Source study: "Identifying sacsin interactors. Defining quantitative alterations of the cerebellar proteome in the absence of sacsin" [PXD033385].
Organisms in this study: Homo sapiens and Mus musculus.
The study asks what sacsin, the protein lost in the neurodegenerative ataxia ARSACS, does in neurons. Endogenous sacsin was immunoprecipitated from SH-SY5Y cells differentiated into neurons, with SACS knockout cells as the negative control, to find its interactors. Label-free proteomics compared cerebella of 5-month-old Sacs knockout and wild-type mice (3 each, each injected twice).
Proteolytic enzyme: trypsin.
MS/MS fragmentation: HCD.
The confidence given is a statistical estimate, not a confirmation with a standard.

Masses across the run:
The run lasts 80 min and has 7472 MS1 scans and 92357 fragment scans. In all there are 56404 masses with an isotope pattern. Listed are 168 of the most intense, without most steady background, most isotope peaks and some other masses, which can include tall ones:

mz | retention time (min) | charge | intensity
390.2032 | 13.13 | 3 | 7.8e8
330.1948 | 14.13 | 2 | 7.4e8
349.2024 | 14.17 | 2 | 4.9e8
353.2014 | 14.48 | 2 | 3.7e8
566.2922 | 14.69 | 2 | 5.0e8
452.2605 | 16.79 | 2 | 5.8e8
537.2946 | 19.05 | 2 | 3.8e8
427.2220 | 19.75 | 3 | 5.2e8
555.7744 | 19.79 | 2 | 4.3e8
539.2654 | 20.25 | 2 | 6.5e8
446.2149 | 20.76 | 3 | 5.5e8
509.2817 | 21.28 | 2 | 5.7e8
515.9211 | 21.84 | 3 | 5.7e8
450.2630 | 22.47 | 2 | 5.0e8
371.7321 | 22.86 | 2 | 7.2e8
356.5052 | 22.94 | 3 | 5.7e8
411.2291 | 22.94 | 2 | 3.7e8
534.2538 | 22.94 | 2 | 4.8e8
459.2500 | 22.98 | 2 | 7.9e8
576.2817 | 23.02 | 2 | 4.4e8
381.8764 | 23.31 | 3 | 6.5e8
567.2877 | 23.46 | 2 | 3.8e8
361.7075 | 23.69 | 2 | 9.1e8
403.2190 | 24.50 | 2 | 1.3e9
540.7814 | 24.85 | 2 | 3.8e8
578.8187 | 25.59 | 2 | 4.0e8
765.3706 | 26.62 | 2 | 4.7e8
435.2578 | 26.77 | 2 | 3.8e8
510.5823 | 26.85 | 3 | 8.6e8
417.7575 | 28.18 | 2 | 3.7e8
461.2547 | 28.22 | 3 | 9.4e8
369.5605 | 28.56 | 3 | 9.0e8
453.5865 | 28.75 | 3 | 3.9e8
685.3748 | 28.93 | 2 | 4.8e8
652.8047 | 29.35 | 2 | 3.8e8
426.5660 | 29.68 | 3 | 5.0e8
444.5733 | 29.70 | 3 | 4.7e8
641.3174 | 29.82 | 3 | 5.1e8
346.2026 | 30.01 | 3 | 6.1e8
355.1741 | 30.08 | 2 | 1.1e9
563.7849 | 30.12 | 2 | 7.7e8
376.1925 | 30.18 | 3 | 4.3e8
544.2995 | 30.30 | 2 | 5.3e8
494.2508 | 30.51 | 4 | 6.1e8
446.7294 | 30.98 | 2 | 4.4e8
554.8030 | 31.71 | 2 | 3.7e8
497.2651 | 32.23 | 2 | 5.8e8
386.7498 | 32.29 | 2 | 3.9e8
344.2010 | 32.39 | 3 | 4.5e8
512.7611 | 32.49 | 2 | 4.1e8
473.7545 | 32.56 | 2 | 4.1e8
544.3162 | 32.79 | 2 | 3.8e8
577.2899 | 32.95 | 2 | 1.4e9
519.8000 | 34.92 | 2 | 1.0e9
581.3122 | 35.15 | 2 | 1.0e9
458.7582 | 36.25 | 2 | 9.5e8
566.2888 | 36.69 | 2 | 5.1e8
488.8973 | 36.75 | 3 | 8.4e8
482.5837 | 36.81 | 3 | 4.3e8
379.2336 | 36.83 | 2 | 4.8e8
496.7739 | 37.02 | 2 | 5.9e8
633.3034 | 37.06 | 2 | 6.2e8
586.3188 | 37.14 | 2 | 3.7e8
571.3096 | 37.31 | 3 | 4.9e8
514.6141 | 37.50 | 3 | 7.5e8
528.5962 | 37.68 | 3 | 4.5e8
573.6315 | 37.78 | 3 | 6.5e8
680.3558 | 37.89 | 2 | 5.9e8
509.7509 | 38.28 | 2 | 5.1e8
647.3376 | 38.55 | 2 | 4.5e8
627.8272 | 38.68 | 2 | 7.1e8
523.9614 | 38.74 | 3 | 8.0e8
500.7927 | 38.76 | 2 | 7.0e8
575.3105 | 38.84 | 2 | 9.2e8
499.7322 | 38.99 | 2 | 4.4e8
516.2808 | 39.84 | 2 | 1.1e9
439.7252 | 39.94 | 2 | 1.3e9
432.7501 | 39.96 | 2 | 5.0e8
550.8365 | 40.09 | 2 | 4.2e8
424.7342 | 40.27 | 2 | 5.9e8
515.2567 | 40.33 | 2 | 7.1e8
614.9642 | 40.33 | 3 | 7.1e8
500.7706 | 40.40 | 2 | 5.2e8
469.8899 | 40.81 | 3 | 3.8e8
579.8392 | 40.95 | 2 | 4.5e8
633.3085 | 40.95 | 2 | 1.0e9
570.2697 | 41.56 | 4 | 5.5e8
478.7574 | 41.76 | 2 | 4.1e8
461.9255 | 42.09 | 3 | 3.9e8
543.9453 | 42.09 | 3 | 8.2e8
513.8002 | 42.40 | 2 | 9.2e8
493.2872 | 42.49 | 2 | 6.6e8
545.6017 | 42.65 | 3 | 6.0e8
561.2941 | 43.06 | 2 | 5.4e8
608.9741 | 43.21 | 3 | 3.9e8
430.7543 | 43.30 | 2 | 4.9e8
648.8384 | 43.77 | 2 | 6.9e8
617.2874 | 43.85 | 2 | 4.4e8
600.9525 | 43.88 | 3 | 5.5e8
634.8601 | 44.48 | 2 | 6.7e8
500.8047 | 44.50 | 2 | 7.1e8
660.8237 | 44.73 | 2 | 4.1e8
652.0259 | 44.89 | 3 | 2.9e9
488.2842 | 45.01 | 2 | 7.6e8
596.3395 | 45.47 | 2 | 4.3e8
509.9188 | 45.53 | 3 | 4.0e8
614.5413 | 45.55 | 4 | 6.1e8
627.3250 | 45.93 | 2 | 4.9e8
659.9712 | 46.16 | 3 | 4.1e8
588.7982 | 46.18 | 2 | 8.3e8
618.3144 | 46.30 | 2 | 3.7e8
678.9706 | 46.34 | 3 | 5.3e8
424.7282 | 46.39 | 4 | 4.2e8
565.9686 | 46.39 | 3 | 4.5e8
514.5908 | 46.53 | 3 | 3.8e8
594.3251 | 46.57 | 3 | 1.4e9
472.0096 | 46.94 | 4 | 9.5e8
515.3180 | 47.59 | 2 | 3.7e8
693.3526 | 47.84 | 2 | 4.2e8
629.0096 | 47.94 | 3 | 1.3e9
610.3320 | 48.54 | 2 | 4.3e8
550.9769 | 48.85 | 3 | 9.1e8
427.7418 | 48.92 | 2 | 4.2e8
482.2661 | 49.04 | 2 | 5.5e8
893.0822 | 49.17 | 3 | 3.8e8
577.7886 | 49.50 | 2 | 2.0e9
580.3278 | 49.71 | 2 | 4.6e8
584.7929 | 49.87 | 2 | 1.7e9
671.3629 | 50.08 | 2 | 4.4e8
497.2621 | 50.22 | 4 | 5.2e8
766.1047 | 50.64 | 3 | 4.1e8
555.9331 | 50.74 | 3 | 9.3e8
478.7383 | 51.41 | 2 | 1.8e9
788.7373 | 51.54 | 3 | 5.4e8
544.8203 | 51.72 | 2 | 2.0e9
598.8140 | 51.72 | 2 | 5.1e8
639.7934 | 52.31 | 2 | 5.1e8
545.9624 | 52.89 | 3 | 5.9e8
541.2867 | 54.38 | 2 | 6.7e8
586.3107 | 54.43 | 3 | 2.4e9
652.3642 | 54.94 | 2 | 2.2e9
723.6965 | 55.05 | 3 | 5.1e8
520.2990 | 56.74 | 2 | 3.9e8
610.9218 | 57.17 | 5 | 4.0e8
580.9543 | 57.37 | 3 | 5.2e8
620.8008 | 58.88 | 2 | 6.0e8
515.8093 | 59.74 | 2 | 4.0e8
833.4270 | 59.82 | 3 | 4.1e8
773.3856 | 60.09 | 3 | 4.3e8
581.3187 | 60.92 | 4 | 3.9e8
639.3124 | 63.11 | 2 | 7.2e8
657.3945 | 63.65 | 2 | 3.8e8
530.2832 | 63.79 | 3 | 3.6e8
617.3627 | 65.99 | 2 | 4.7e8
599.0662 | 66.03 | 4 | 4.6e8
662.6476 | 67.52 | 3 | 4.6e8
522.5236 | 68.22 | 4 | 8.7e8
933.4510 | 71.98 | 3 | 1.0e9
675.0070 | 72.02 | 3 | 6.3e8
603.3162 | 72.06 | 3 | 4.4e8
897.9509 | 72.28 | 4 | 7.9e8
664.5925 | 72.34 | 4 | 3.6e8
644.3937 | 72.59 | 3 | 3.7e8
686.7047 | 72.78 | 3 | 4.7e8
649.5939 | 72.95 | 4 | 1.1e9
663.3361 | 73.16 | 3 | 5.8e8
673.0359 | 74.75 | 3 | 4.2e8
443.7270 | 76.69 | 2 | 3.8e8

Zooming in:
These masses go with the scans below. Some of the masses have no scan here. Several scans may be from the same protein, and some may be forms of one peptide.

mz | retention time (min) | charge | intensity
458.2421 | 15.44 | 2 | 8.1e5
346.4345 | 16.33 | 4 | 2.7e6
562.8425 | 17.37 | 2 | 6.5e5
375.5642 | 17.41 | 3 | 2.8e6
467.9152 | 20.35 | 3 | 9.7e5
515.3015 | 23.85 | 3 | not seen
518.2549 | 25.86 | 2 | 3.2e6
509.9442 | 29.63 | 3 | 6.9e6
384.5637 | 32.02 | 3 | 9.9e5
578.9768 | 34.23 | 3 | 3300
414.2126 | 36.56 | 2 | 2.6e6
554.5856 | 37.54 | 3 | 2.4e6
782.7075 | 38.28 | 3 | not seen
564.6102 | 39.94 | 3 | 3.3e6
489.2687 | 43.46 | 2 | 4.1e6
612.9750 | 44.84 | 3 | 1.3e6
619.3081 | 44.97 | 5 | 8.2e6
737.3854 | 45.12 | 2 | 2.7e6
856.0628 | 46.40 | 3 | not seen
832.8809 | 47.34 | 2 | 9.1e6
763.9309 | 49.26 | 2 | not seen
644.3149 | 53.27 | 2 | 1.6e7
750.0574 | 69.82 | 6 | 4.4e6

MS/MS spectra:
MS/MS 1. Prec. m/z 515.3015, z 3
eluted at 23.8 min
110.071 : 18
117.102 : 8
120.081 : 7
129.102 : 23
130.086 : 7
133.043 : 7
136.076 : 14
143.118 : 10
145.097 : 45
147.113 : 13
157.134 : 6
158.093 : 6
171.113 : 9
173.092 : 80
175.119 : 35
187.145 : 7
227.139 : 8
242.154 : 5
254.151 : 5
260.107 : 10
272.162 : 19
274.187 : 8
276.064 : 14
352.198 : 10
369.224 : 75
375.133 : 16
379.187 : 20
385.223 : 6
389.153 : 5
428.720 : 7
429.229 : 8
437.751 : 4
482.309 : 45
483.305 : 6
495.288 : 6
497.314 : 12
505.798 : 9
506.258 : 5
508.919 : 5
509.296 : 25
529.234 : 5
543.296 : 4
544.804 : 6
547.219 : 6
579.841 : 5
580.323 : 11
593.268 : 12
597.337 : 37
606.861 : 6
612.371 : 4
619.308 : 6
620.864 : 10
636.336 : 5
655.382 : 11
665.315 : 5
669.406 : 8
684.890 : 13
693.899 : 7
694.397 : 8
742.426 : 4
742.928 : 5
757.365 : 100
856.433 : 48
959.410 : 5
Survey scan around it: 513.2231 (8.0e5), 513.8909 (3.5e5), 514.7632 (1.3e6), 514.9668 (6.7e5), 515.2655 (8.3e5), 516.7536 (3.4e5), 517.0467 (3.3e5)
Top candidate: RVEYAVRGPIVQR as its M+1 isotope
How sure: 0.85
Alternatives: anything else [0.15]
From: Alanine aminotransferase 1 (Gpt, Q8QZR5)
What each peak is: 175.119 (y1), 509.296 (prec-NH3^3+), 136.076 (imm(Y)), 684.890 (b12^2+), 620.864 (b11^2+), 669.406 (y6), 429.229 (b7-NH3^2+), 694.397 (y12^2+ 13C), 693.899 (y12^2+), 120.081 (b2-NH3^2+), 385.223 (b3), 158.093 (y1-NH3), 579.841 (y10^2+), 437.751 (b7^2+)

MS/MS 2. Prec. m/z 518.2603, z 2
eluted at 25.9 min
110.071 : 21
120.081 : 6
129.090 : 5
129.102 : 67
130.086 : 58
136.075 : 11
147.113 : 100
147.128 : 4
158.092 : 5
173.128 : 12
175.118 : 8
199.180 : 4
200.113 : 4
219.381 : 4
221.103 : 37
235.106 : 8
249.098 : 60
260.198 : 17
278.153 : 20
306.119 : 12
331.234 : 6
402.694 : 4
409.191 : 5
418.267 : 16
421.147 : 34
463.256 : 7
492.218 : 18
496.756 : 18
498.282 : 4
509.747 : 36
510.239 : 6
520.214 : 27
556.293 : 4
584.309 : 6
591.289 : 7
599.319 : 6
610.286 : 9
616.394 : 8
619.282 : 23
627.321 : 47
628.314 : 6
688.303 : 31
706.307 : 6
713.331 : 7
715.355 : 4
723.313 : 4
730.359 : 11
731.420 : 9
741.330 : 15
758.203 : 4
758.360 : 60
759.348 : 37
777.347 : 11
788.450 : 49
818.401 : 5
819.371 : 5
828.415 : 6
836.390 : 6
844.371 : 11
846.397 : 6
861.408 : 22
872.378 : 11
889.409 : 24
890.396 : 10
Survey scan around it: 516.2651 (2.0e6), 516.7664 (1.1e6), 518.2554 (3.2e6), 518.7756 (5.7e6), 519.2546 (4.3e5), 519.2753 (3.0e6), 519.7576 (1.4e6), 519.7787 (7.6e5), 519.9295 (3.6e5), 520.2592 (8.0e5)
Top candidate: [+43.0058]-RLQGEMMK
How sure: 0.90
From: Vesicle-associated membrane protein-associated protein A (Vapa, Q9WV55)
What each peak is: 147.113 (y1), 129.102 (y1-H2O), 758.360 (b6), 130.086 (y1-NH3), 627.321 (b5), 509.747 (prec-NH3^2+), 889.409 (b7), 861.408 (a7), 278.153 (y2), 741.330 (b6-NH3), 872.378 (b7-NH3), 610.286 (b5-NH3), 836.390 (y7), 409.191 (y3), 819.371 (y7-NH3), 818.401 (y7-H2O), 200.113 (b1), 498.282 (b4), 723.313 (y6)

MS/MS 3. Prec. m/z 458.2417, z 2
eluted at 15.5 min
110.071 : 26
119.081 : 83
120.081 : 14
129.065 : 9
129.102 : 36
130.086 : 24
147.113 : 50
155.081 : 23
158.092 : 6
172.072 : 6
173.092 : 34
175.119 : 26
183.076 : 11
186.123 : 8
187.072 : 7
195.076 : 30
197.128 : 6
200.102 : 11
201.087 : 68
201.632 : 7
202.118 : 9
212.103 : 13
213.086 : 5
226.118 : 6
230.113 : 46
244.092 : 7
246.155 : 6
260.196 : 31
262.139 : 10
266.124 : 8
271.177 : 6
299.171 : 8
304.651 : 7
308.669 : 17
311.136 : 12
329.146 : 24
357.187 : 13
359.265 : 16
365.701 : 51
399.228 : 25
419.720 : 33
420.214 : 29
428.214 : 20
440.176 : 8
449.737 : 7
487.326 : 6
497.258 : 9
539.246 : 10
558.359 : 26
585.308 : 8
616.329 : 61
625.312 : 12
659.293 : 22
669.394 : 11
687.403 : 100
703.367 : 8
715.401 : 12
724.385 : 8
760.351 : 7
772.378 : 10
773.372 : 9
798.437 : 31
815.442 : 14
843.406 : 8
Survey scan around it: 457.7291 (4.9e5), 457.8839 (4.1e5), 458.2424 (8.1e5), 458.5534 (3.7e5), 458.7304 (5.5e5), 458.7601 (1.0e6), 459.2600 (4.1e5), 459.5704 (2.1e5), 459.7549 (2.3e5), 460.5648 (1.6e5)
Top candidate: AEVPVSADK
How sure: 0.99
From: Protein angel homolog 2 (Angel2, Q8K1C0)
What each peak is: 201.087 (b2), 616.329 (y6), 147.113 (y1), 129.102 (y1-H2O), 173.092 (a2), 130.086 (y1-NH3), 308.669 (y6^2+), 715.401 (y7), 183.076 (b2-H2O), 262.139 (y2)

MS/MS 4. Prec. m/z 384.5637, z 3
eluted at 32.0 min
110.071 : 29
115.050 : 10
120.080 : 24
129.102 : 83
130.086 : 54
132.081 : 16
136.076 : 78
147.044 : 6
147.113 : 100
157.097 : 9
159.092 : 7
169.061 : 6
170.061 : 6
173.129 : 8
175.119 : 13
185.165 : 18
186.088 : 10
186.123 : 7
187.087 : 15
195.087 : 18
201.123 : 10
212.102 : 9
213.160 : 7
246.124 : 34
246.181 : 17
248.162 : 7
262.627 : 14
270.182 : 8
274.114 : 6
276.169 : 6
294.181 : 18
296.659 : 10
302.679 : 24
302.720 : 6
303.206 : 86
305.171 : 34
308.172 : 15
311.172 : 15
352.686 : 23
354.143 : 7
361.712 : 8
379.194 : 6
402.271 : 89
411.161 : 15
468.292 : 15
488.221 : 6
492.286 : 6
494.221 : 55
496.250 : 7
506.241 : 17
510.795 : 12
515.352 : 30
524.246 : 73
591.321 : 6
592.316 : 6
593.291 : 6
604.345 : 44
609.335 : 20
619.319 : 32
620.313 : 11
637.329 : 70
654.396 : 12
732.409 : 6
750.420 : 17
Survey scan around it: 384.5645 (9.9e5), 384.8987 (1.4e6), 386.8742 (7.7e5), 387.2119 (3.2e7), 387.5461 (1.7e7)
Top candidate: LGHTDILVGVK
How sure: 0.99
From: Exosome complex exonuclease RRP42 (Exosc7, Q9D0M0)
What each peak is: 147.113 (y1), 402.271 (y4), 303.206 (y3), 129.102 (y1-H2O), 524.246 (b5), 637.329 (b6), 130.086 (y1-NH3), 619.319 (b6-H2O), 515.352 (y5), 110.071 (imm(H)), 609.335 (a6), 195.087 (int. GH), 185.165 (int. LV-CO), 750.420 (b7), 506.241 (b5-H2O), 246.181 (y2), 411.161 (int. GHTD), 308.172 (b3), 262.627 (b5^2+), 510.795 (y10-H2O^2+), 157.097 (int. VG), 270.182 (int. LVG), 354.143 (int. HTD), 213.160 (int. LV), 496.250 (a5), 732.409 (b7-H2O)

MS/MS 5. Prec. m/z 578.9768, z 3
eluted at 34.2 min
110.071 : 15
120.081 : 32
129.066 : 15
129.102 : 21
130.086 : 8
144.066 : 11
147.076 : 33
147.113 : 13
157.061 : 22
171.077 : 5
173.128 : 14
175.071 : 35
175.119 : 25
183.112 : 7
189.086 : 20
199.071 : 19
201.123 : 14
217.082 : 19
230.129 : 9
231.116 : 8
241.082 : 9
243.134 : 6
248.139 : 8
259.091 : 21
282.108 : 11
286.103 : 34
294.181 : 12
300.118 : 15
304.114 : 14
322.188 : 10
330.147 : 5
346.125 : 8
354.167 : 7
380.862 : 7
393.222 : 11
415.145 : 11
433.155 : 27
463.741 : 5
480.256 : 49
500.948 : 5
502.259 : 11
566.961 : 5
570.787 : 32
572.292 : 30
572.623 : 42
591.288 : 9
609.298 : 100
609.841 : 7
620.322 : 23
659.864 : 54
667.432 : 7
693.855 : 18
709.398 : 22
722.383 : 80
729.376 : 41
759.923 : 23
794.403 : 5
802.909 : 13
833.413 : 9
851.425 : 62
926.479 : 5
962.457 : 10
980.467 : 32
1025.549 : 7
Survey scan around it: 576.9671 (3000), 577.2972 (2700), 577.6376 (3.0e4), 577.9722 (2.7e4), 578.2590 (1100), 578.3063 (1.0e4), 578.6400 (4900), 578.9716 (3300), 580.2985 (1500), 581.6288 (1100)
Top candidate: DTTVTGLGRGQQQVFK
How sure: 0.90
From: Trifunctional enzyme subunit alpha, mitochondrial (Hadha, Q8BMS1)
What each peak is: 659.864 (y12^2+), 120.081 (imm(F)), 759.923 (y14^2+), 709.398 (y13^2+), 129.102 (y1-H2O), 189.086 (a2), 199.071 (b2-H2O), 217.082 (b2), 300.118 (b3-H2O), 147.113 (y1), 294.181 (y2), 130.086 (y1-NH3)
Probably co-isolated: SSEEIESAFR (2+, m/z 577.77): 175.071 (b2), 175.119 (y1), 304.114 (b3), 322.188 (y2), 393.222 (y3), 433.155 (b4), 480.256 (y4), 609.298 (y5), 722.383 (y6), 851.425 (y7), 980.467 (y8)

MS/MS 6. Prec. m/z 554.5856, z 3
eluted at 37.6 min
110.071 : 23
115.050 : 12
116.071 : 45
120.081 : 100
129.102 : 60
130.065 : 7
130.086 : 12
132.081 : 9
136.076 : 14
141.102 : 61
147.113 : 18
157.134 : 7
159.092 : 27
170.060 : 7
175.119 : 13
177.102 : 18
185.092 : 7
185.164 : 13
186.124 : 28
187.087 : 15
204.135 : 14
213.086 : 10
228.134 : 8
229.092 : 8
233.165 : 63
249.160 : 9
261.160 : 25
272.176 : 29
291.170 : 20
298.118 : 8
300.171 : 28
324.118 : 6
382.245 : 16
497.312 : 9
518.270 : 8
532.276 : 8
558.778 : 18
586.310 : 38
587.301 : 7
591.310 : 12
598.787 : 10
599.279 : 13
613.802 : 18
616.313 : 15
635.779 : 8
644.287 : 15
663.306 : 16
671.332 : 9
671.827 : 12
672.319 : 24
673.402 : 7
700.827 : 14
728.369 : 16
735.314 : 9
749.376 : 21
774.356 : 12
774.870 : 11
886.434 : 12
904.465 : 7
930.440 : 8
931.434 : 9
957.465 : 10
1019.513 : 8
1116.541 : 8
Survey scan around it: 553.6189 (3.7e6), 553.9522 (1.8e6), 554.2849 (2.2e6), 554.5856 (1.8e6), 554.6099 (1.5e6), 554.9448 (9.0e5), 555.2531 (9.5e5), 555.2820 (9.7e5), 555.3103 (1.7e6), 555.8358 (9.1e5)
Top candidate: GGGFEQEAHYPQWR
How sure: 0.99
From: Myotubularin-related protein 9 (Mtmr9, Q9Z2D0)
What each peak is: 120.081 (imm(F)), 586.310 (y4), 159.092 (imm(W)), 672.319 (y10^2+), 110.071 (imm(H)), 749.376 (y5), 663.306 (y10-H2O^2+), 136.076 (imm(Y)), 175.119 (y1), 599.279 (y9-NH3^2+), 115.050 (b2), 774.356 (y12^2+), 886.434 (y6), 598.787 (y9-H2O^2+), 957.465 (y7), 735.314 (b13-H2O^2+)

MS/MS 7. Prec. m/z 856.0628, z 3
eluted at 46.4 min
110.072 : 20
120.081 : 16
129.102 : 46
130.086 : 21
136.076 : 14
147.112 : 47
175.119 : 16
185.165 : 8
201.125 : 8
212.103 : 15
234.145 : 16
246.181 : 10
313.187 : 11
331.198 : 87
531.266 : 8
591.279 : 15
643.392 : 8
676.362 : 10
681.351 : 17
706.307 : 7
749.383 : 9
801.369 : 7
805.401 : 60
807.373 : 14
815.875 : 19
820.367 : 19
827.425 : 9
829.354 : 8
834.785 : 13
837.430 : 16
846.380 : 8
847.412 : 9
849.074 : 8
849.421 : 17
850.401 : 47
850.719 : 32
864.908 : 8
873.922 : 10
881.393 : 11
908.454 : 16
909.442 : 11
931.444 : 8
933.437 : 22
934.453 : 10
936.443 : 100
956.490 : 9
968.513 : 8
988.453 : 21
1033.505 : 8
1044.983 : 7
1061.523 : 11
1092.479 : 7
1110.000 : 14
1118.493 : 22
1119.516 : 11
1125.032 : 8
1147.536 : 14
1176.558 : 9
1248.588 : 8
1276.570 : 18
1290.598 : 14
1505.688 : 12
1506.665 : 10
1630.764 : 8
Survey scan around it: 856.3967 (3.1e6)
Top candidate: LRC[+57.0215]VFEMPNENDKLNDMEPSK
How sure: 0.99
From: Vesicle-associated membrane protein-associated protein A (Vapa, Q9WV55)
What each peak is: 936.443 (b7), 331.198 (y3), 805.401 (b6), 147.112 (y1), 129.102 (y1-H2O), 1118.493 (b18^2+), 933.437 (y8), 130.086 (y1-NH3), 988.453 (b16^2+), 815.875 (y14^2+), 1276.570 (b10), 234.145 (y2), 120.081 (imm(F)), 212.103 (int. PN), 591.279 (y5), 1147.536 (b9), 1290.598 (y11), 881.393 (y15^2+), 313.187 (y3-H2O), 1061.523 (y9), 676.362 (b5), 873.922 (b14^2+), 1176.558 (y10), 1033.505 (b8), 1248.588 (a10), 531.266 (y9^2+), 864.908 (b14-H2O^2+), 706.307 (y6), 1044.983 (b17-H2O^2+)

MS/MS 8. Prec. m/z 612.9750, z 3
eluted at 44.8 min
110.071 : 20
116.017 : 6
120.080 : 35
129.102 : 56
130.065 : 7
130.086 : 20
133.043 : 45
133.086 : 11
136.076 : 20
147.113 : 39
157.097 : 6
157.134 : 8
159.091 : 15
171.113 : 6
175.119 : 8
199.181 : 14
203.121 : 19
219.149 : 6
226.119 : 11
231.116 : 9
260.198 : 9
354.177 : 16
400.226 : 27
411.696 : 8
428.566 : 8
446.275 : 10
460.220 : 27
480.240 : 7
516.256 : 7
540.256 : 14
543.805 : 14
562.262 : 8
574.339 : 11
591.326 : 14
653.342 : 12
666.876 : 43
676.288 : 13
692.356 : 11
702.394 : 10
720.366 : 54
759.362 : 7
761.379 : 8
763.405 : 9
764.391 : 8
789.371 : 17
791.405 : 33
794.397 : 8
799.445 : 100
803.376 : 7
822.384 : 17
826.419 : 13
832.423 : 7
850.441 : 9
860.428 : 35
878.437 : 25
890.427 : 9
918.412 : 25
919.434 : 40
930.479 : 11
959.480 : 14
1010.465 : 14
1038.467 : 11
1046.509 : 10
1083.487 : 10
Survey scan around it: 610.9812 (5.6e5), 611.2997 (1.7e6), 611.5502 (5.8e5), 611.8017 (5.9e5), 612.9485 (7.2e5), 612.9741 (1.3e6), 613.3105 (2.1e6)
Top candidate: LRSSFEASC[+57.0215]PQQWIK
How sure: 0.99
From: Cytochrome c oxidase assembly factor 6 homolog (Coa6, Q8BGD8)
What each peak is: 799.445 (y6), 129.102 (y1-H2O), 720.366 (b6), 133.043 (imm(C(cam))), 147.113 (y1), 860.428 (b8-H2O), 120.080 (imm(F)), 791.405 (b7), 400.226 (y6^2+), 878.437 (b8), 130.086 (y1-NH3), 354.177 (int. PQQ), 159.091 (imm(W)), 540.256 (int. PQQW), 959.480 (y7), 591.326 (b5), 653.342 (int. PQQWI), 574.339 (y4), 1038.467 (b9), 226.119 (int. PQ), 1046.509 (y8), 702.394 (y5), 446.275 (y3), 763.405 (a7), 260.198 (y2), 850.441 (a8), 480.240 (y7^2+)

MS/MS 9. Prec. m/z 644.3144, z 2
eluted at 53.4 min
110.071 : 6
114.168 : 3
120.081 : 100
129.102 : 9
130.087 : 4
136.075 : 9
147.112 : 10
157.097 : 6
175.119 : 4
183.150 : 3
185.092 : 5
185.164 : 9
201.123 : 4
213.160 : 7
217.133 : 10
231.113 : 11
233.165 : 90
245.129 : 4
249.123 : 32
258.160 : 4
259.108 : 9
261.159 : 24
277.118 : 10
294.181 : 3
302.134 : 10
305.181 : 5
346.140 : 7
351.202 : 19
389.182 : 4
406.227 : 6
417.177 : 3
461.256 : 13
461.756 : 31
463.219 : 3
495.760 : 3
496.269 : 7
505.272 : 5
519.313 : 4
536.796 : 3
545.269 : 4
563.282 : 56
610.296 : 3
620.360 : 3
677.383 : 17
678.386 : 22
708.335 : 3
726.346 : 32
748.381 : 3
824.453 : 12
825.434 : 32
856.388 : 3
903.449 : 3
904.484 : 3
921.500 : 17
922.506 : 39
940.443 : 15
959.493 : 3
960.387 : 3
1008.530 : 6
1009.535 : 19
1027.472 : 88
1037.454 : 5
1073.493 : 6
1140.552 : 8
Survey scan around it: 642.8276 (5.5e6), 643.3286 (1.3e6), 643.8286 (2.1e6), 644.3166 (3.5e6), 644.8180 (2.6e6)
Top candidate: FLSDVYPDGFK
How sure: 0.99
From: Propionyl-CoA carboxylase alpha chain, mitochondrial (Pcca, Q91ZA3)
What each peak is: 120.081 (imm(F)), 233.165 (a2), 1027.472 (y9), 563.282 (y5), 726.346 (y6), 261.159 (b2), 351.202 (y3), 940.443 (y8), 147.112 (y1), 302.134 (int. SDV), 136.075 (imm(Y)), 129.102 (y1-H2O), 1140.552 (y10), 545.269 (y5-H2O), 130.087 (y1-NH3), 201.123 (int. LS), 463.219 (b4), 417.177 (int. PDGF), 708.335 (y6-H2O), 294.181 (y2)

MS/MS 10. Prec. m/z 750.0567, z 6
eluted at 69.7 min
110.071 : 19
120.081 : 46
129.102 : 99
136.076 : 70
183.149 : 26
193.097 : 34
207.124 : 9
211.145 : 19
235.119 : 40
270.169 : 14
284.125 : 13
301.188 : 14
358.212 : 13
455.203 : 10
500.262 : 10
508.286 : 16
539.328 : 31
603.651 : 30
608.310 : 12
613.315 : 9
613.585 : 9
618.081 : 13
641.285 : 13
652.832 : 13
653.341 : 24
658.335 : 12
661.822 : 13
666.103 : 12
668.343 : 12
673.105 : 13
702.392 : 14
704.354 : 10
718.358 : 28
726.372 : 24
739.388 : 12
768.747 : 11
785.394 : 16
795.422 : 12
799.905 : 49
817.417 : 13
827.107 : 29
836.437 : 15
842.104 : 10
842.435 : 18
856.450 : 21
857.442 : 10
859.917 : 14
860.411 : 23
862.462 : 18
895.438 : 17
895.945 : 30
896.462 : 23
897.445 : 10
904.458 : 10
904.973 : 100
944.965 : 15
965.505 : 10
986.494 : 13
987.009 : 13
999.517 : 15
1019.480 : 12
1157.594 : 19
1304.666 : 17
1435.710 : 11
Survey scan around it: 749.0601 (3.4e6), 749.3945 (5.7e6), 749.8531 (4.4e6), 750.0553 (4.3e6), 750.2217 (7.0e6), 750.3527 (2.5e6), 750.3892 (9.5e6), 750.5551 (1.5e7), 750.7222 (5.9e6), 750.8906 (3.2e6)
Top candidate: GYPHWPARIDELPEGAVKPPANKYPIFFFGTHETAFLGPK
How sure: 0.90
From: Hepatoma-derived growth factor-related protein 3 (Hdgfl3, Q9JMG7)
What each peak is: 904.973 (y16^2+), 129.102 (y1-H2O), 136.076 (imm(Y)), 799.905 (y14^2+), 120.081 (imm(F)), 235.119 (int. PH), 193.097 (a2), 895.945 (b16^2+ 13C), 603.651 (y16^3+), 827.107 (y22^3+), 718.358 (b12^2+), 183.149 (int. LP-CO), 726.372 (y13^2+), 896.462 (b24^3+), 856.450 (y15^2+), 110.071 (imm(H)), 1157.594 (y11), 211.145 (int. LP), 862.462 (y8), 842.435 (b23^3+ 13C), 1304.666 (y12), 895.438 (b16^2+), 508.286 (int. PPANK), 944.965 (b17^2+), 999.517 (y9), 301.188 (y3), 859.917 (b15^2+), 986.494 (y17^2+), 641.285 (b5), 358.212 (y7-H2O^2+), 652.832 (y12^2+), 661.822 (b11^2+), 284.125 (int. PEG), 1435.710 (b12), 842.104 (b23^3+), 455.203 (b4), 500.262 (y9^2+), 207.124 (int. PH-CO)
Probably co-isolated: SGDAAIVDMVPGKPMC[+57.0215]VESFSDYPPLGR (4+, m/z 749.61): 539.328 (y5), 702.392 (y6), 817.417 (y7), 904.458 (y8)

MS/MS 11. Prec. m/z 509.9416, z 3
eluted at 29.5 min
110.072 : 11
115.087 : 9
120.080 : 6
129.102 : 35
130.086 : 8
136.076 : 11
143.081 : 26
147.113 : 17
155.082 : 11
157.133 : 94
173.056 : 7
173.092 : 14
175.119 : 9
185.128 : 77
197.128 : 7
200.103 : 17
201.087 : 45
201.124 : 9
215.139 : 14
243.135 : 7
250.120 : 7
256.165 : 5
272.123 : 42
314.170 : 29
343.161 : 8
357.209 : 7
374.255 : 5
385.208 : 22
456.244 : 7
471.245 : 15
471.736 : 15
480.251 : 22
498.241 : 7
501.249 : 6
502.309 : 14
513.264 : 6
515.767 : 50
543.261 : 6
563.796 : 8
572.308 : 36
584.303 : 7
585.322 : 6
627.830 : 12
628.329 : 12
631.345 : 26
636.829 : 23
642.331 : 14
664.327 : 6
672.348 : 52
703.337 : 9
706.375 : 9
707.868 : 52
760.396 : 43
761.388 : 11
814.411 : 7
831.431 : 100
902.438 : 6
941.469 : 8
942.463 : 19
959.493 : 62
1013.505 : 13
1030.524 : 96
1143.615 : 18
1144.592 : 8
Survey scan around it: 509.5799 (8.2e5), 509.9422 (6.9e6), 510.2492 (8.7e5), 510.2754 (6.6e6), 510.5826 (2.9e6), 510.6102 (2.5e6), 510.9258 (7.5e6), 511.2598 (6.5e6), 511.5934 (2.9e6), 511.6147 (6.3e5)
Top candidate: IAAEIAQAEEQARK
How sure: 0.99
From: SWI/SNF-related matrix-associated actin-dependent regulator of chromatin subfamily E member 1 (Smarce1, O54941)
What each peak is: 831.431 (y7), 1030.524 (y9), 157.133 (a2), 185.128 (b2), 959.493 (y8), 707.868 (y13^2+), 672.348 (y12^2+), 515.767 (y9^2+), 201.087 (int. AE), 760.396 (y6), 272.123 (int. AAE), 572.308 (y10^2+), 129.102 (y1-H2O), 314.170 (int. AEI), 143.081 (int. AA), 631.345 (y5), 636.829 (y11^2+), 385.208 (b4), 480.251 (y8^2+), 942.463 (y8-NH3), 1143.615 (y10), 200.103 (int. AQ), 147.113 (y1), 471.736 (y8-NH3^2+), 471.245 (y8-H2O^2+), 215.139 (int. EI-CO), 502.309 (y4), 173.092 (int. AE-CO), 1013.505 (y9-NH3), 628.329 (y11-H2O^2+ 13C), 627.830 (y11-H2O^2+), 115.087 (int. AA-CO), 941.469 (y8-H2O), 130.086 (y1-NH3), 563.796 (y10-NH3^2+), 243.135 (int. EI), 814.411 (y7-NH3), 256.165 (b3), 374.255 (y3)

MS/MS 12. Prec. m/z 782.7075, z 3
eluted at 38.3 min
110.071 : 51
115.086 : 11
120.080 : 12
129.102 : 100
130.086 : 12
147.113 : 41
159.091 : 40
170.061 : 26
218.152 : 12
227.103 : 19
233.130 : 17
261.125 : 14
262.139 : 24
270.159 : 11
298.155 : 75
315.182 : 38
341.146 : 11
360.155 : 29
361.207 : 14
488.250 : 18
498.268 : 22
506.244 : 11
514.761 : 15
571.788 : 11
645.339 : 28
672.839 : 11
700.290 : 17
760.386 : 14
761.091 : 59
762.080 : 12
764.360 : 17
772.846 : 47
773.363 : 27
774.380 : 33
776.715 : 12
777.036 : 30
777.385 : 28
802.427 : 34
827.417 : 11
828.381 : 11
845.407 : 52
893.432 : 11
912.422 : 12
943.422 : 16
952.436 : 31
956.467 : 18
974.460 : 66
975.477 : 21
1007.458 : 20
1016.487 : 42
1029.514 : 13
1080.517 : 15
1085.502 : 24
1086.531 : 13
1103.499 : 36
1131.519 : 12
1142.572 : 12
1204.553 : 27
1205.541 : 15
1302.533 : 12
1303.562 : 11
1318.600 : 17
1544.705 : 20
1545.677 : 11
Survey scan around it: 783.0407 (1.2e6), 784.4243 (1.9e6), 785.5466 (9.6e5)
Top candidate: WKKPFDPENTEEAEFHVDK
How sure: 0.99
From: Alpha-1-antitrypsin 1-2 (Serpina1b, P22599)
What each peak is: 129.102 (y1-H2O), 298.155 (b2-NH3), 974.460 (y8), 845.407 (y7), 110.071 (imm(H)), 772.846 (y13^2+), 1016.487 (y17^2+), 147.113 (y1), 159.091 (imm(W)), 315.182 (b2), 1103.499 (y9), 802.427 (b6), 774.380 (y6), 952.436 (y16^2+), 777.036 (prec-NH3^3+), 360.155 (int. PFD), 645.339 (y5), 1204.553 (y10), 1085.502 (y9-H2O), 262.139 (y2), 498.268 (y4), 1007.458 (y17-H2O^2+), 1544.705 (y13), 227.103 (int. PE), 488.250 (int. KPFD), 700.290 (int. PFDPEN), 1318.600 (y11), 943.422 (y16-H2O^2+), 1080.517 (y18^2+), 514.761 (b8^2+), 361.207 (y3), 776.715 (prec-H2O^3+), 130.086 (y1-NH3), 120.080 (imm(F)), 1142.572 (b9), 341.146 (int. PEN), 506.244 (b8-NH3^2+), 571.788 (b9^2+), 828.381 (y7-NH3), 827.417 (y7-H2O)

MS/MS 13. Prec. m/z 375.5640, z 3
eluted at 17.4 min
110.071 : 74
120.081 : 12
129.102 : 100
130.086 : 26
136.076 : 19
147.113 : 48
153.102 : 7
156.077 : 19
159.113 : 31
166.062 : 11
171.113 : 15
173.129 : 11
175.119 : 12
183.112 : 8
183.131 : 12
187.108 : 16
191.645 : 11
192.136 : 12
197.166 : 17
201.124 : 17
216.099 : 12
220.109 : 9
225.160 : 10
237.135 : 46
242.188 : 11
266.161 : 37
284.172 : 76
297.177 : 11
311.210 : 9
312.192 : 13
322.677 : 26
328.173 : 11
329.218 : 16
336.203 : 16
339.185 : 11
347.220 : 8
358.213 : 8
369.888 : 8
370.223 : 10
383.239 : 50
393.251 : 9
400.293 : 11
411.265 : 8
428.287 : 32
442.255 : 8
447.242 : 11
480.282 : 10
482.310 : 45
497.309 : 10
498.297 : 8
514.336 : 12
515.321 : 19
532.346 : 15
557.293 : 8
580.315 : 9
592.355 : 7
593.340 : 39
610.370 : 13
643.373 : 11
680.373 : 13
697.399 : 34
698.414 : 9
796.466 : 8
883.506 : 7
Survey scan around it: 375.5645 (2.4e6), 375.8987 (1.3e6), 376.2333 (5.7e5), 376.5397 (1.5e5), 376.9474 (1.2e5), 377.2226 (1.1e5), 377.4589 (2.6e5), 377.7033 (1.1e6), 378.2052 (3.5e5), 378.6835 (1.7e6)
Top candidate: KLSVSQVVHK
How sure: 0.99
From: Serine (or cysteine) peptidase inhibitor, clade A, member 3K (Serpina3k, A0A0R4J0I1)
What each peak is: 129.102 (y1-H2O), 284.172 (y2), 110.071 (imm(H)), 383.239 (y3), 147.113 (y1), 237.135 (int. VH), 482.310 (y4), 593.340 (y5-NH3), 266.161 (y2-H2O), 697.399 (y6), 428.287 (b4), 159.113 (int. SV-CO), 130.086 (y1-NH3), 515.321 (b5), 201.124 (int. LS), 329.218 (b3), 336.203 (int. VVH), 187.108 (int. SV), 680.373 (y6-NH3), 610.370 (y5), 312.192 (b3-NH3), 216.099 (int. SQ), 297.177 (y5-NH3^2+), 173.129 (int. LS-CO), 400.293 (a4), 242.188 (b2), 643.373 (b6), 497.309 (b5-H2O), 225.160 (b2-NH3), 370.223 (prec-NH3^3+ 13C), 311.210 (b3-H2O), 183.112 (int. LS-H2O), 411.265 (b4-NH3), 369.888 (prec-NH3^3+), 498.297 (b5-NH3), 796.466 (y7), 442.255 (y8^2+), 883.506 (y8)

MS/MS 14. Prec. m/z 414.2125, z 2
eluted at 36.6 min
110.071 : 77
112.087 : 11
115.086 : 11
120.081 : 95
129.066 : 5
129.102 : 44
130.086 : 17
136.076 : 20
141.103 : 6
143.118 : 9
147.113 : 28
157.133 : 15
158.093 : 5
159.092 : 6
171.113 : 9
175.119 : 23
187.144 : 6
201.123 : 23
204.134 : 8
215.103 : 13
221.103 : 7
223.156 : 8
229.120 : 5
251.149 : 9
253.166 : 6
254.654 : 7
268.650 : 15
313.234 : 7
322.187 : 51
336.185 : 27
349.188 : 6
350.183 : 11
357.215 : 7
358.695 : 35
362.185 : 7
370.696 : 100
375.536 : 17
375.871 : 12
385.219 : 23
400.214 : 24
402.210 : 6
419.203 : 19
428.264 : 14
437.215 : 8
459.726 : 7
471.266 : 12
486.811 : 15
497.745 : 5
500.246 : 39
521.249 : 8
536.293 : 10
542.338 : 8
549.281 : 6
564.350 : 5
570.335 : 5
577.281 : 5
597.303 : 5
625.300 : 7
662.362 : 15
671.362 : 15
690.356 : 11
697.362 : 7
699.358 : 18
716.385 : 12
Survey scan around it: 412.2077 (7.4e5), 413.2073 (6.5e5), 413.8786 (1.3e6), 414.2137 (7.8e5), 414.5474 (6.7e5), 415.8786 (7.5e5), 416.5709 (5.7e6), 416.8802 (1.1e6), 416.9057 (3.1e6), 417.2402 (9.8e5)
Top candidate: HLADCIR
How sure: 0.95
From: Ubiquitin carboxyl-terminal hydrolase 34 (Usp34, Q6ZQ93)
What each peak is: 110.071 (imm(H)), 322.187 (b3), 175.119 (y1), 419.203 (b4-H2O), 690.356 (y6), 112.087 (imm(R-NH3)), 251.149 (b2), 223.156 (a2), 437.215 (b4), 158.093 (y1-NH3), 577.281 (y5)

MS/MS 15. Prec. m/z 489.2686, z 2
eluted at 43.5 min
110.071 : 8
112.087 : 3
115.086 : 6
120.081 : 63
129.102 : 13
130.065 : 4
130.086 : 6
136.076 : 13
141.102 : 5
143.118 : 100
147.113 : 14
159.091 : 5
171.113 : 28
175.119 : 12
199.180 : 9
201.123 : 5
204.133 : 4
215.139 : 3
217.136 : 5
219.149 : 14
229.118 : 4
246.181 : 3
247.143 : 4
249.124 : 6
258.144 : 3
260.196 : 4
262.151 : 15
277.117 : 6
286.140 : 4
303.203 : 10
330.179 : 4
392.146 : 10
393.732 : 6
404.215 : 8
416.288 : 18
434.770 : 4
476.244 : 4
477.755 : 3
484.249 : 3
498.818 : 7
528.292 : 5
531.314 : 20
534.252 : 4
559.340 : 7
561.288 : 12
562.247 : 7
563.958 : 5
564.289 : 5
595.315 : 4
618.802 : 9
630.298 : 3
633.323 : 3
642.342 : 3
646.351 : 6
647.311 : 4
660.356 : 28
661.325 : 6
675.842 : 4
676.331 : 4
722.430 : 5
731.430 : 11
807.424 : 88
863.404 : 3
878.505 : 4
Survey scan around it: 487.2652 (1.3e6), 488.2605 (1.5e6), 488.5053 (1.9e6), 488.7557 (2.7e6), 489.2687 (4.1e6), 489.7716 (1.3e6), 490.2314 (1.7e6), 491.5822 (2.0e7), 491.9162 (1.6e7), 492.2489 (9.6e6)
Top candidate: AVFEDLGVK
How sure: 0.99
From: Trifunctional enzyme subunit alpha, mitochondrial (Hadha, Q8BMS1)
What each peak is: 143.118 (a2), 807.424 (y7), 120.081 (imm(F)), 171.113 (b2), 660.356 (y6), 531.314 (y5), 416.288 (y4), 147.113 (y1), 219.149 (int. VF-CO), 129.102 (y1-H2O), 303.203 (y3), 392.146 (int. FED), 404.215 (y7^2+), 562.247 (b5), 249.124 (int. FE-CO), 130.086 (y1-NH3), 277.117 (int. FE), 201.123 (int. DL-CO), 534.252 (a5), 247.143 (int. VF), 286.140 (int. DLG), 229.118 (int. DL), 642.342 (y6-H2O), 246.181 (y2)

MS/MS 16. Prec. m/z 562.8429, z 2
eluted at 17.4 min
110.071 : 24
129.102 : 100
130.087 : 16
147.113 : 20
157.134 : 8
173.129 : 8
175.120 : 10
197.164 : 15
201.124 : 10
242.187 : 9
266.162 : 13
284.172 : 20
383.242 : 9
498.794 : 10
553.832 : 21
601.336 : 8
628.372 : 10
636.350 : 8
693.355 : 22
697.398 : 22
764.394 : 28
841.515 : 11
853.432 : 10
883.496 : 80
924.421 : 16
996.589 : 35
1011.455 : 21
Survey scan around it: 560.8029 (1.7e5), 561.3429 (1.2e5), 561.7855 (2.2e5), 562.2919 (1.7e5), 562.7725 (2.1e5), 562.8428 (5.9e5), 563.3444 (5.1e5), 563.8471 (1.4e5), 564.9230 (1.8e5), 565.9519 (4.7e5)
Same neutral mass as scan 13, in a different charge state and at about the same time. The peaks in common include scan 13's b2, y1, y2, y3, y6 and y8.
Top candidate: KLSVSQVVHK
How sure: 0.99
From: Serine (or cysteine) peptidase inhibitor, clade A, member 3K (Serpina3k, A0A0R4J0I1)
What each peak is: 129.102 (y1-H2O), 883.496 (y8), 996.589 (y9), 110.071 (imm(H)), 697.398 (y6), 553.832 (prec-H2O^2+), 147.113 (y1), 284.172 (y2), 130.087 (y1-NH3), 266.162 (y2-H2O), 841.515 (b8), 201.124 (int. LS), 498.794 (y9^2+), 242.187 (b2), 383.242 (y3), 173.129 (int. LS-CO)

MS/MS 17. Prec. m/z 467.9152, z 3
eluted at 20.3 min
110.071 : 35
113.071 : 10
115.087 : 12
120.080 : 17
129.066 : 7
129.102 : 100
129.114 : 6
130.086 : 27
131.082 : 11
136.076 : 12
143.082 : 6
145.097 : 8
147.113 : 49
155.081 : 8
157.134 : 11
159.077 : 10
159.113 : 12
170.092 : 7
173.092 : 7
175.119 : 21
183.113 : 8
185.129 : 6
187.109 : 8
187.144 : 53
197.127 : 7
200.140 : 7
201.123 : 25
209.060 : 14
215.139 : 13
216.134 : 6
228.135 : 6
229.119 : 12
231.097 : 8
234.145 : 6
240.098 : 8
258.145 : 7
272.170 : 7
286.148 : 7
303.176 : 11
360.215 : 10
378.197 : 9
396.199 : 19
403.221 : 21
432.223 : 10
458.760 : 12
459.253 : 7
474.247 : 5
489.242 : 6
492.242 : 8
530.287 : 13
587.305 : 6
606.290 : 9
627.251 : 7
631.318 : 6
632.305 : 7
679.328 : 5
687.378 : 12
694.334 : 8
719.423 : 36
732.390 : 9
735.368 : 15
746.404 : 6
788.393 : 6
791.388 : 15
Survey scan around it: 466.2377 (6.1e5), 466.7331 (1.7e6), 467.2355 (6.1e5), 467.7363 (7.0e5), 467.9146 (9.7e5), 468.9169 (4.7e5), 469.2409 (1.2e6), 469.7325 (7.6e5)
Top candidate: unassigned

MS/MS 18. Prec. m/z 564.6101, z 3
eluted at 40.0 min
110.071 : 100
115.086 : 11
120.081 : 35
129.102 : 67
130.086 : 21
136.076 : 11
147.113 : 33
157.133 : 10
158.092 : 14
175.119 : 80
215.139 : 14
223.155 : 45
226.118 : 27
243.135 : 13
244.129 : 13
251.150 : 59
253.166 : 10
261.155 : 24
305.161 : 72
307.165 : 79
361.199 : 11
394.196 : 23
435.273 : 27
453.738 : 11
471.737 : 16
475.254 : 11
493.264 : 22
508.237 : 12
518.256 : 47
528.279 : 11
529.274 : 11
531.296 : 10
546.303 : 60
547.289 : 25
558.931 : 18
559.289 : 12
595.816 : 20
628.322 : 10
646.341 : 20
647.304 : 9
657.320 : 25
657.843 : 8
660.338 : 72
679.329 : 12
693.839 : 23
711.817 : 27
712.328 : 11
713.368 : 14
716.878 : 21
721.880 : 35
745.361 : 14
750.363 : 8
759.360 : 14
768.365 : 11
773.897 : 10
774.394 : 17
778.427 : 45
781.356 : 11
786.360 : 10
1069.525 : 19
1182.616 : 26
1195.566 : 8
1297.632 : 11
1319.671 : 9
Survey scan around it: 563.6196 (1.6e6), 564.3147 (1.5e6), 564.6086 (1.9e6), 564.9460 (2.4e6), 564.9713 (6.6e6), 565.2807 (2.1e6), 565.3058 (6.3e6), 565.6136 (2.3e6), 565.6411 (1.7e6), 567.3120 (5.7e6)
Top candidate: LREEEERLEAMMR
How sure: 0.99
From: MAP7 domain-containing protein 2 (Map7d2, A2AG50)
What each peak is: 175.119 (y1), 518.256 (y8^2+), 711.817 (y11^2+), 657.320 (b5), 693.839 (b11^2+), 558.931 (prec-NH3^3+), 471.737 (b7^2+), 759.360 (b12^2+), 158.092 (y1-NH3), 508.237 (y4), 768.365 (b6-H2O), 528.279 (b4), 453.738 (y7^2+), 781.356 (y12-NH3^2+), 253.166 (b2-NH3), 628.322 (b10^2+), 786.360 (b6), 647.304 (y10^2+), 750.363 (y6)

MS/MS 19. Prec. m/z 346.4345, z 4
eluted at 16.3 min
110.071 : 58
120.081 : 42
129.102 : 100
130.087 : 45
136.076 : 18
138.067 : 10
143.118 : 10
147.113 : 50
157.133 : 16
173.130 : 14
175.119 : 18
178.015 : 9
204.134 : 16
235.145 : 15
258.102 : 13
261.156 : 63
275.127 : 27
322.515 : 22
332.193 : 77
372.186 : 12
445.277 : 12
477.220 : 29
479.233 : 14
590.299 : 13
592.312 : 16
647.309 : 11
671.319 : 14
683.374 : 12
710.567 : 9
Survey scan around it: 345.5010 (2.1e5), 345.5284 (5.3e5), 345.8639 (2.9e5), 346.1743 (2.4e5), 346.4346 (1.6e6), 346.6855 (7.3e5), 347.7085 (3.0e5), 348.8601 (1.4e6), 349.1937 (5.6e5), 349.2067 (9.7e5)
Top candidate: HHPSIQPTLE[-18.0106]GGK
How sure: 0.75
Alternatives: HHPSIQPT[-18.0106]LEGGK [0.10]; anything else [0.15]
From: Electron transfer flavoprotein-ubiquinone oxidoreductase, mitochondrial (Etfdh, Q921G7)
What each peak is (top candidate): 129.102 (y1-H2O), 261.156 (y3), 110.071 (imm(H)), 147.113 (y1), 130.087 (y1-NH3), 275.127 (b2), 204.134 (y2), 590.299 (b11^2+), 683.374 (y7), 372.186 (y4), 138.067 (b2^2+)

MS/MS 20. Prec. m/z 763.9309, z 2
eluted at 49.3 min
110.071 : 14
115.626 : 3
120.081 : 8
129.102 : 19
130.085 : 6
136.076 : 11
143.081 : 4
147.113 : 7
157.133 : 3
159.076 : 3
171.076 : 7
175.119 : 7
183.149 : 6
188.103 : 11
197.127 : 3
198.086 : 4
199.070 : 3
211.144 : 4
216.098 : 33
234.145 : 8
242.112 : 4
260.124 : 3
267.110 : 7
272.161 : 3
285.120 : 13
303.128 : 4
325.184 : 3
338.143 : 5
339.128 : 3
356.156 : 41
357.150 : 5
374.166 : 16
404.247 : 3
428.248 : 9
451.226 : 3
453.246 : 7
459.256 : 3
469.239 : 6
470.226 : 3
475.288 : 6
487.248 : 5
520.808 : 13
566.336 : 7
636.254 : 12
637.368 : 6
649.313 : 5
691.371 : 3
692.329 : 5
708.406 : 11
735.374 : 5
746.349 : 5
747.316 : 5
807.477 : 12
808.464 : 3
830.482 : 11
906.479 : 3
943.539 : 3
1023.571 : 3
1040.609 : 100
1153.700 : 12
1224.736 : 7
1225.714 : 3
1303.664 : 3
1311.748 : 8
Top candidate: NTSALPINQIAAVSK
How sure: 0.99
From: Trifunctional enzyme subunit alpha, mitochondrial (Hadha, Q8BMS1)
What each peak is: 1040.609 (y10), 356.156 (b4-H2O), 216.098 (b2), 129.102 (y1-H2O), 374.166 (b4), 520.808 (y10^2+), 285.120 (b3-H2O), 1153.700 (y11), 188.103 (a2), 830.482 (y8), 1311.748 (y13), 234.145 (y2), 147.113 (y1), 1224.736 (y12), 453.246 (int. PINQ), 183.149 (int. LP-CO), 475.288 (y5), 637.368 (int. PINQIA), 469.239 (b5-H2O), 130.085 (y1-NH3), 487.248 (b5), 198.086 (b2-H2O), 143.081 (int. AA), 303.128 (b3), 242.112 (int. TSA-H2O), 211.144 (int. LP), 943.539 (y9), 272.161 (int. SAL), 470.226 (b5-NH3), 404.247 (y4), 459.256 (a5), 159.076 (int. SA), 199.070 (b2-NH3), 260.124 (int. TSA), 1023.571 (y10-NH3), 325.184 (int. PIN)

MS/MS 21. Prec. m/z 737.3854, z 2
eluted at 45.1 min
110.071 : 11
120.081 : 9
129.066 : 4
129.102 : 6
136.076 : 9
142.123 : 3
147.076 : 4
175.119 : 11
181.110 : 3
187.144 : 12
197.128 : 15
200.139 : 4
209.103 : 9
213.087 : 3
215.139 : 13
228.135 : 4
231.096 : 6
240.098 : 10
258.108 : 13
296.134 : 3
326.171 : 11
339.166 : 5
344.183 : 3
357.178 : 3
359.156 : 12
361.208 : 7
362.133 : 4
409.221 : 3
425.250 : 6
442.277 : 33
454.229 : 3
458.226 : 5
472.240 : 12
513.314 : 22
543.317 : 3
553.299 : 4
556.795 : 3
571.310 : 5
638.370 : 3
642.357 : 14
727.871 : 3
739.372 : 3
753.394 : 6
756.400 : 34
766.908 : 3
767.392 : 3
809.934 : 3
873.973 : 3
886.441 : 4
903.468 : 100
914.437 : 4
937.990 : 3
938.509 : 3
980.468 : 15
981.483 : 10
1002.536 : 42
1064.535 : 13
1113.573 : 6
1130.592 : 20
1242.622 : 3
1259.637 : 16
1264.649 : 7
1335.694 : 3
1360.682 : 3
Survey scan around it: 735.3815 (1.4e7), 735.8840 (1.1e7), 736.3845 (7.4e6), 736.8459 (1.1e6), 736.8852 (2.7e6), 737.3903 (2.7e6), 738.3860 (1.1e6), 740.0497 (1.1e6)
Top candidate: LTEQVFNEAPGIR
How sure: 0.99
From: Alanine aminotransferase 1 (Gpt, Q8QZR5)
What each peak is: 903.468 (y8), 1002.536 (y9), 756.400 (y7), 442.277 (y4), 513.314 (y5), 1130.592 (y10), 1259.637 (y11), 197.128 (b2-H2O), 642.357 (y6), 258.108 (int. EQ), 215.139 (b2), 187.144 (a2), 359.156 (int. TEQ), 472.240 (b4), 326.171 (b3-H2O), 175.119 (y1), 240.098 (int. EQ-H2O), 120.081 (imm(F)), 1113.573 (y10-NH3), 425.250 (y4-NH3), 231.096 (int. TE), 458.226 (int. TEQV), 571.310 (b5), 339.166 (int. EQV-H2O), 886.441 (y8-NH3), 200.139 (int. QV-CO), 228.135 (int. QV), 553.299 (b5-H2O), 454.229 (b4-H2O), 556.795 (y10-H2O^2+), 1360.682 (y12), 543.317 (a5), 1242.622 (y11-NH3), 213.087 (int. TE-H2O), 357.178 (int. EQV), 344.183 (b3), 739.372 (y7-NH3)

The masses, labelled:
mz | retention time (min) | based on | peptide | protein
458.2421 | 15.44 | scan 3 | AEVPVSADK | Angel2
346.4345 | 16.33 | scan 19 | HHPSIQPTLE[-18.0106]GGK (site uncertain) | Etfdh
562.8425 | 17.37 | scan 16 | KLSVSQVVHK | Serpina3k
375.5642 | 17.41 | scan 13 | KLSVSQVVHK | Serpina3k
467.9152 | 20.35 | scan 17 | no label | -
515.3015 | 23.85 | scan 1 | RVEYAVRGPIVQR as its M+1 isotope | Gpt
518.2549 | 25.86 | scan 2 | [+43.0058]-RLQGEMMK | Vapa
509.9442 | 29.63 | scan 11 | IAAEIAQAEEQARK | Smarce1
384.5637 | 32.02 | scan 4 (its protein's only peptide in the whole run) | LGHTDILVGVK | Exosc7 (rests on one peptide)
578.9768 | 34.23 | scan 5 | DTTVTGLGRGQQQVFK | Hadha
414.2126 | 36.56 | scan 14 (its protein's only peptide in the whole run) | HLADCIR | Usp34 (rests on one peptide)
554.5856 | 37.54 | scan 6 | GGGFEQEAHYPQWR | Mtmr9
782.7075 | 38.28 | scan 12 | WKKPFDPENTEEAEFHVDK | Serpina1b
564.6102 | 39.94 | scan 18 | LREEEERLEAMMR | Map7d2
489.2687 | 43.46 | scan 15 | AVFEDLGVK | Hadha
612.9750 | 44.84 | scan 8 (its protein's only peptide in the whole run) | LRSSFEASC[+57.0215]PQQWIK | Coa6 (rests on one peptide)
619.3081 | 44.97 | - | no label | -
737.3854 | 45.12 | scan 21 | LTEQVFNEAPGIR | Gpt
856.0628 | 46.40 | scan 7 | LRC[+57.0215]VFEMPNENDKLNDMEPSK | Vapa
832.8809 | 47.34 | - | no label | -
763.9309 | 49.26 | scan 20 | NTSALPINQIAAVSK | Hadha
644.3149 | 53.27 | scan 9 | FLSDVYPDGFK | Pcca
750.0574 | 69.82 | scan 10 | GYPHWPARIDELPEGAVKPPANKYPIFFFGTHETAFLGPK | Hdgfl3

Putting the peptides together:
- Scans 1 and 21: 2 peptides of Alanine aminotransferase 1 (Gpt, Q8QZR5). These scans cover residues 32-44 and 392-404 of its 496 residues.
- Scans 2 and 7: 2 peptides of Vesicle-associated membrane protein-associated protein A (Vapa, Q9WV55). These scans cover residues 126-146 and 181-188 of its 249 residues.
- Scans 5, 15 and 20: 3 peptides of Trifunctional enzyme subunit alpha, mitochondrial (Hadha, Q8BMS1). These scans cover residues 391-406, 447-455 and 475-489 of its 763 residues.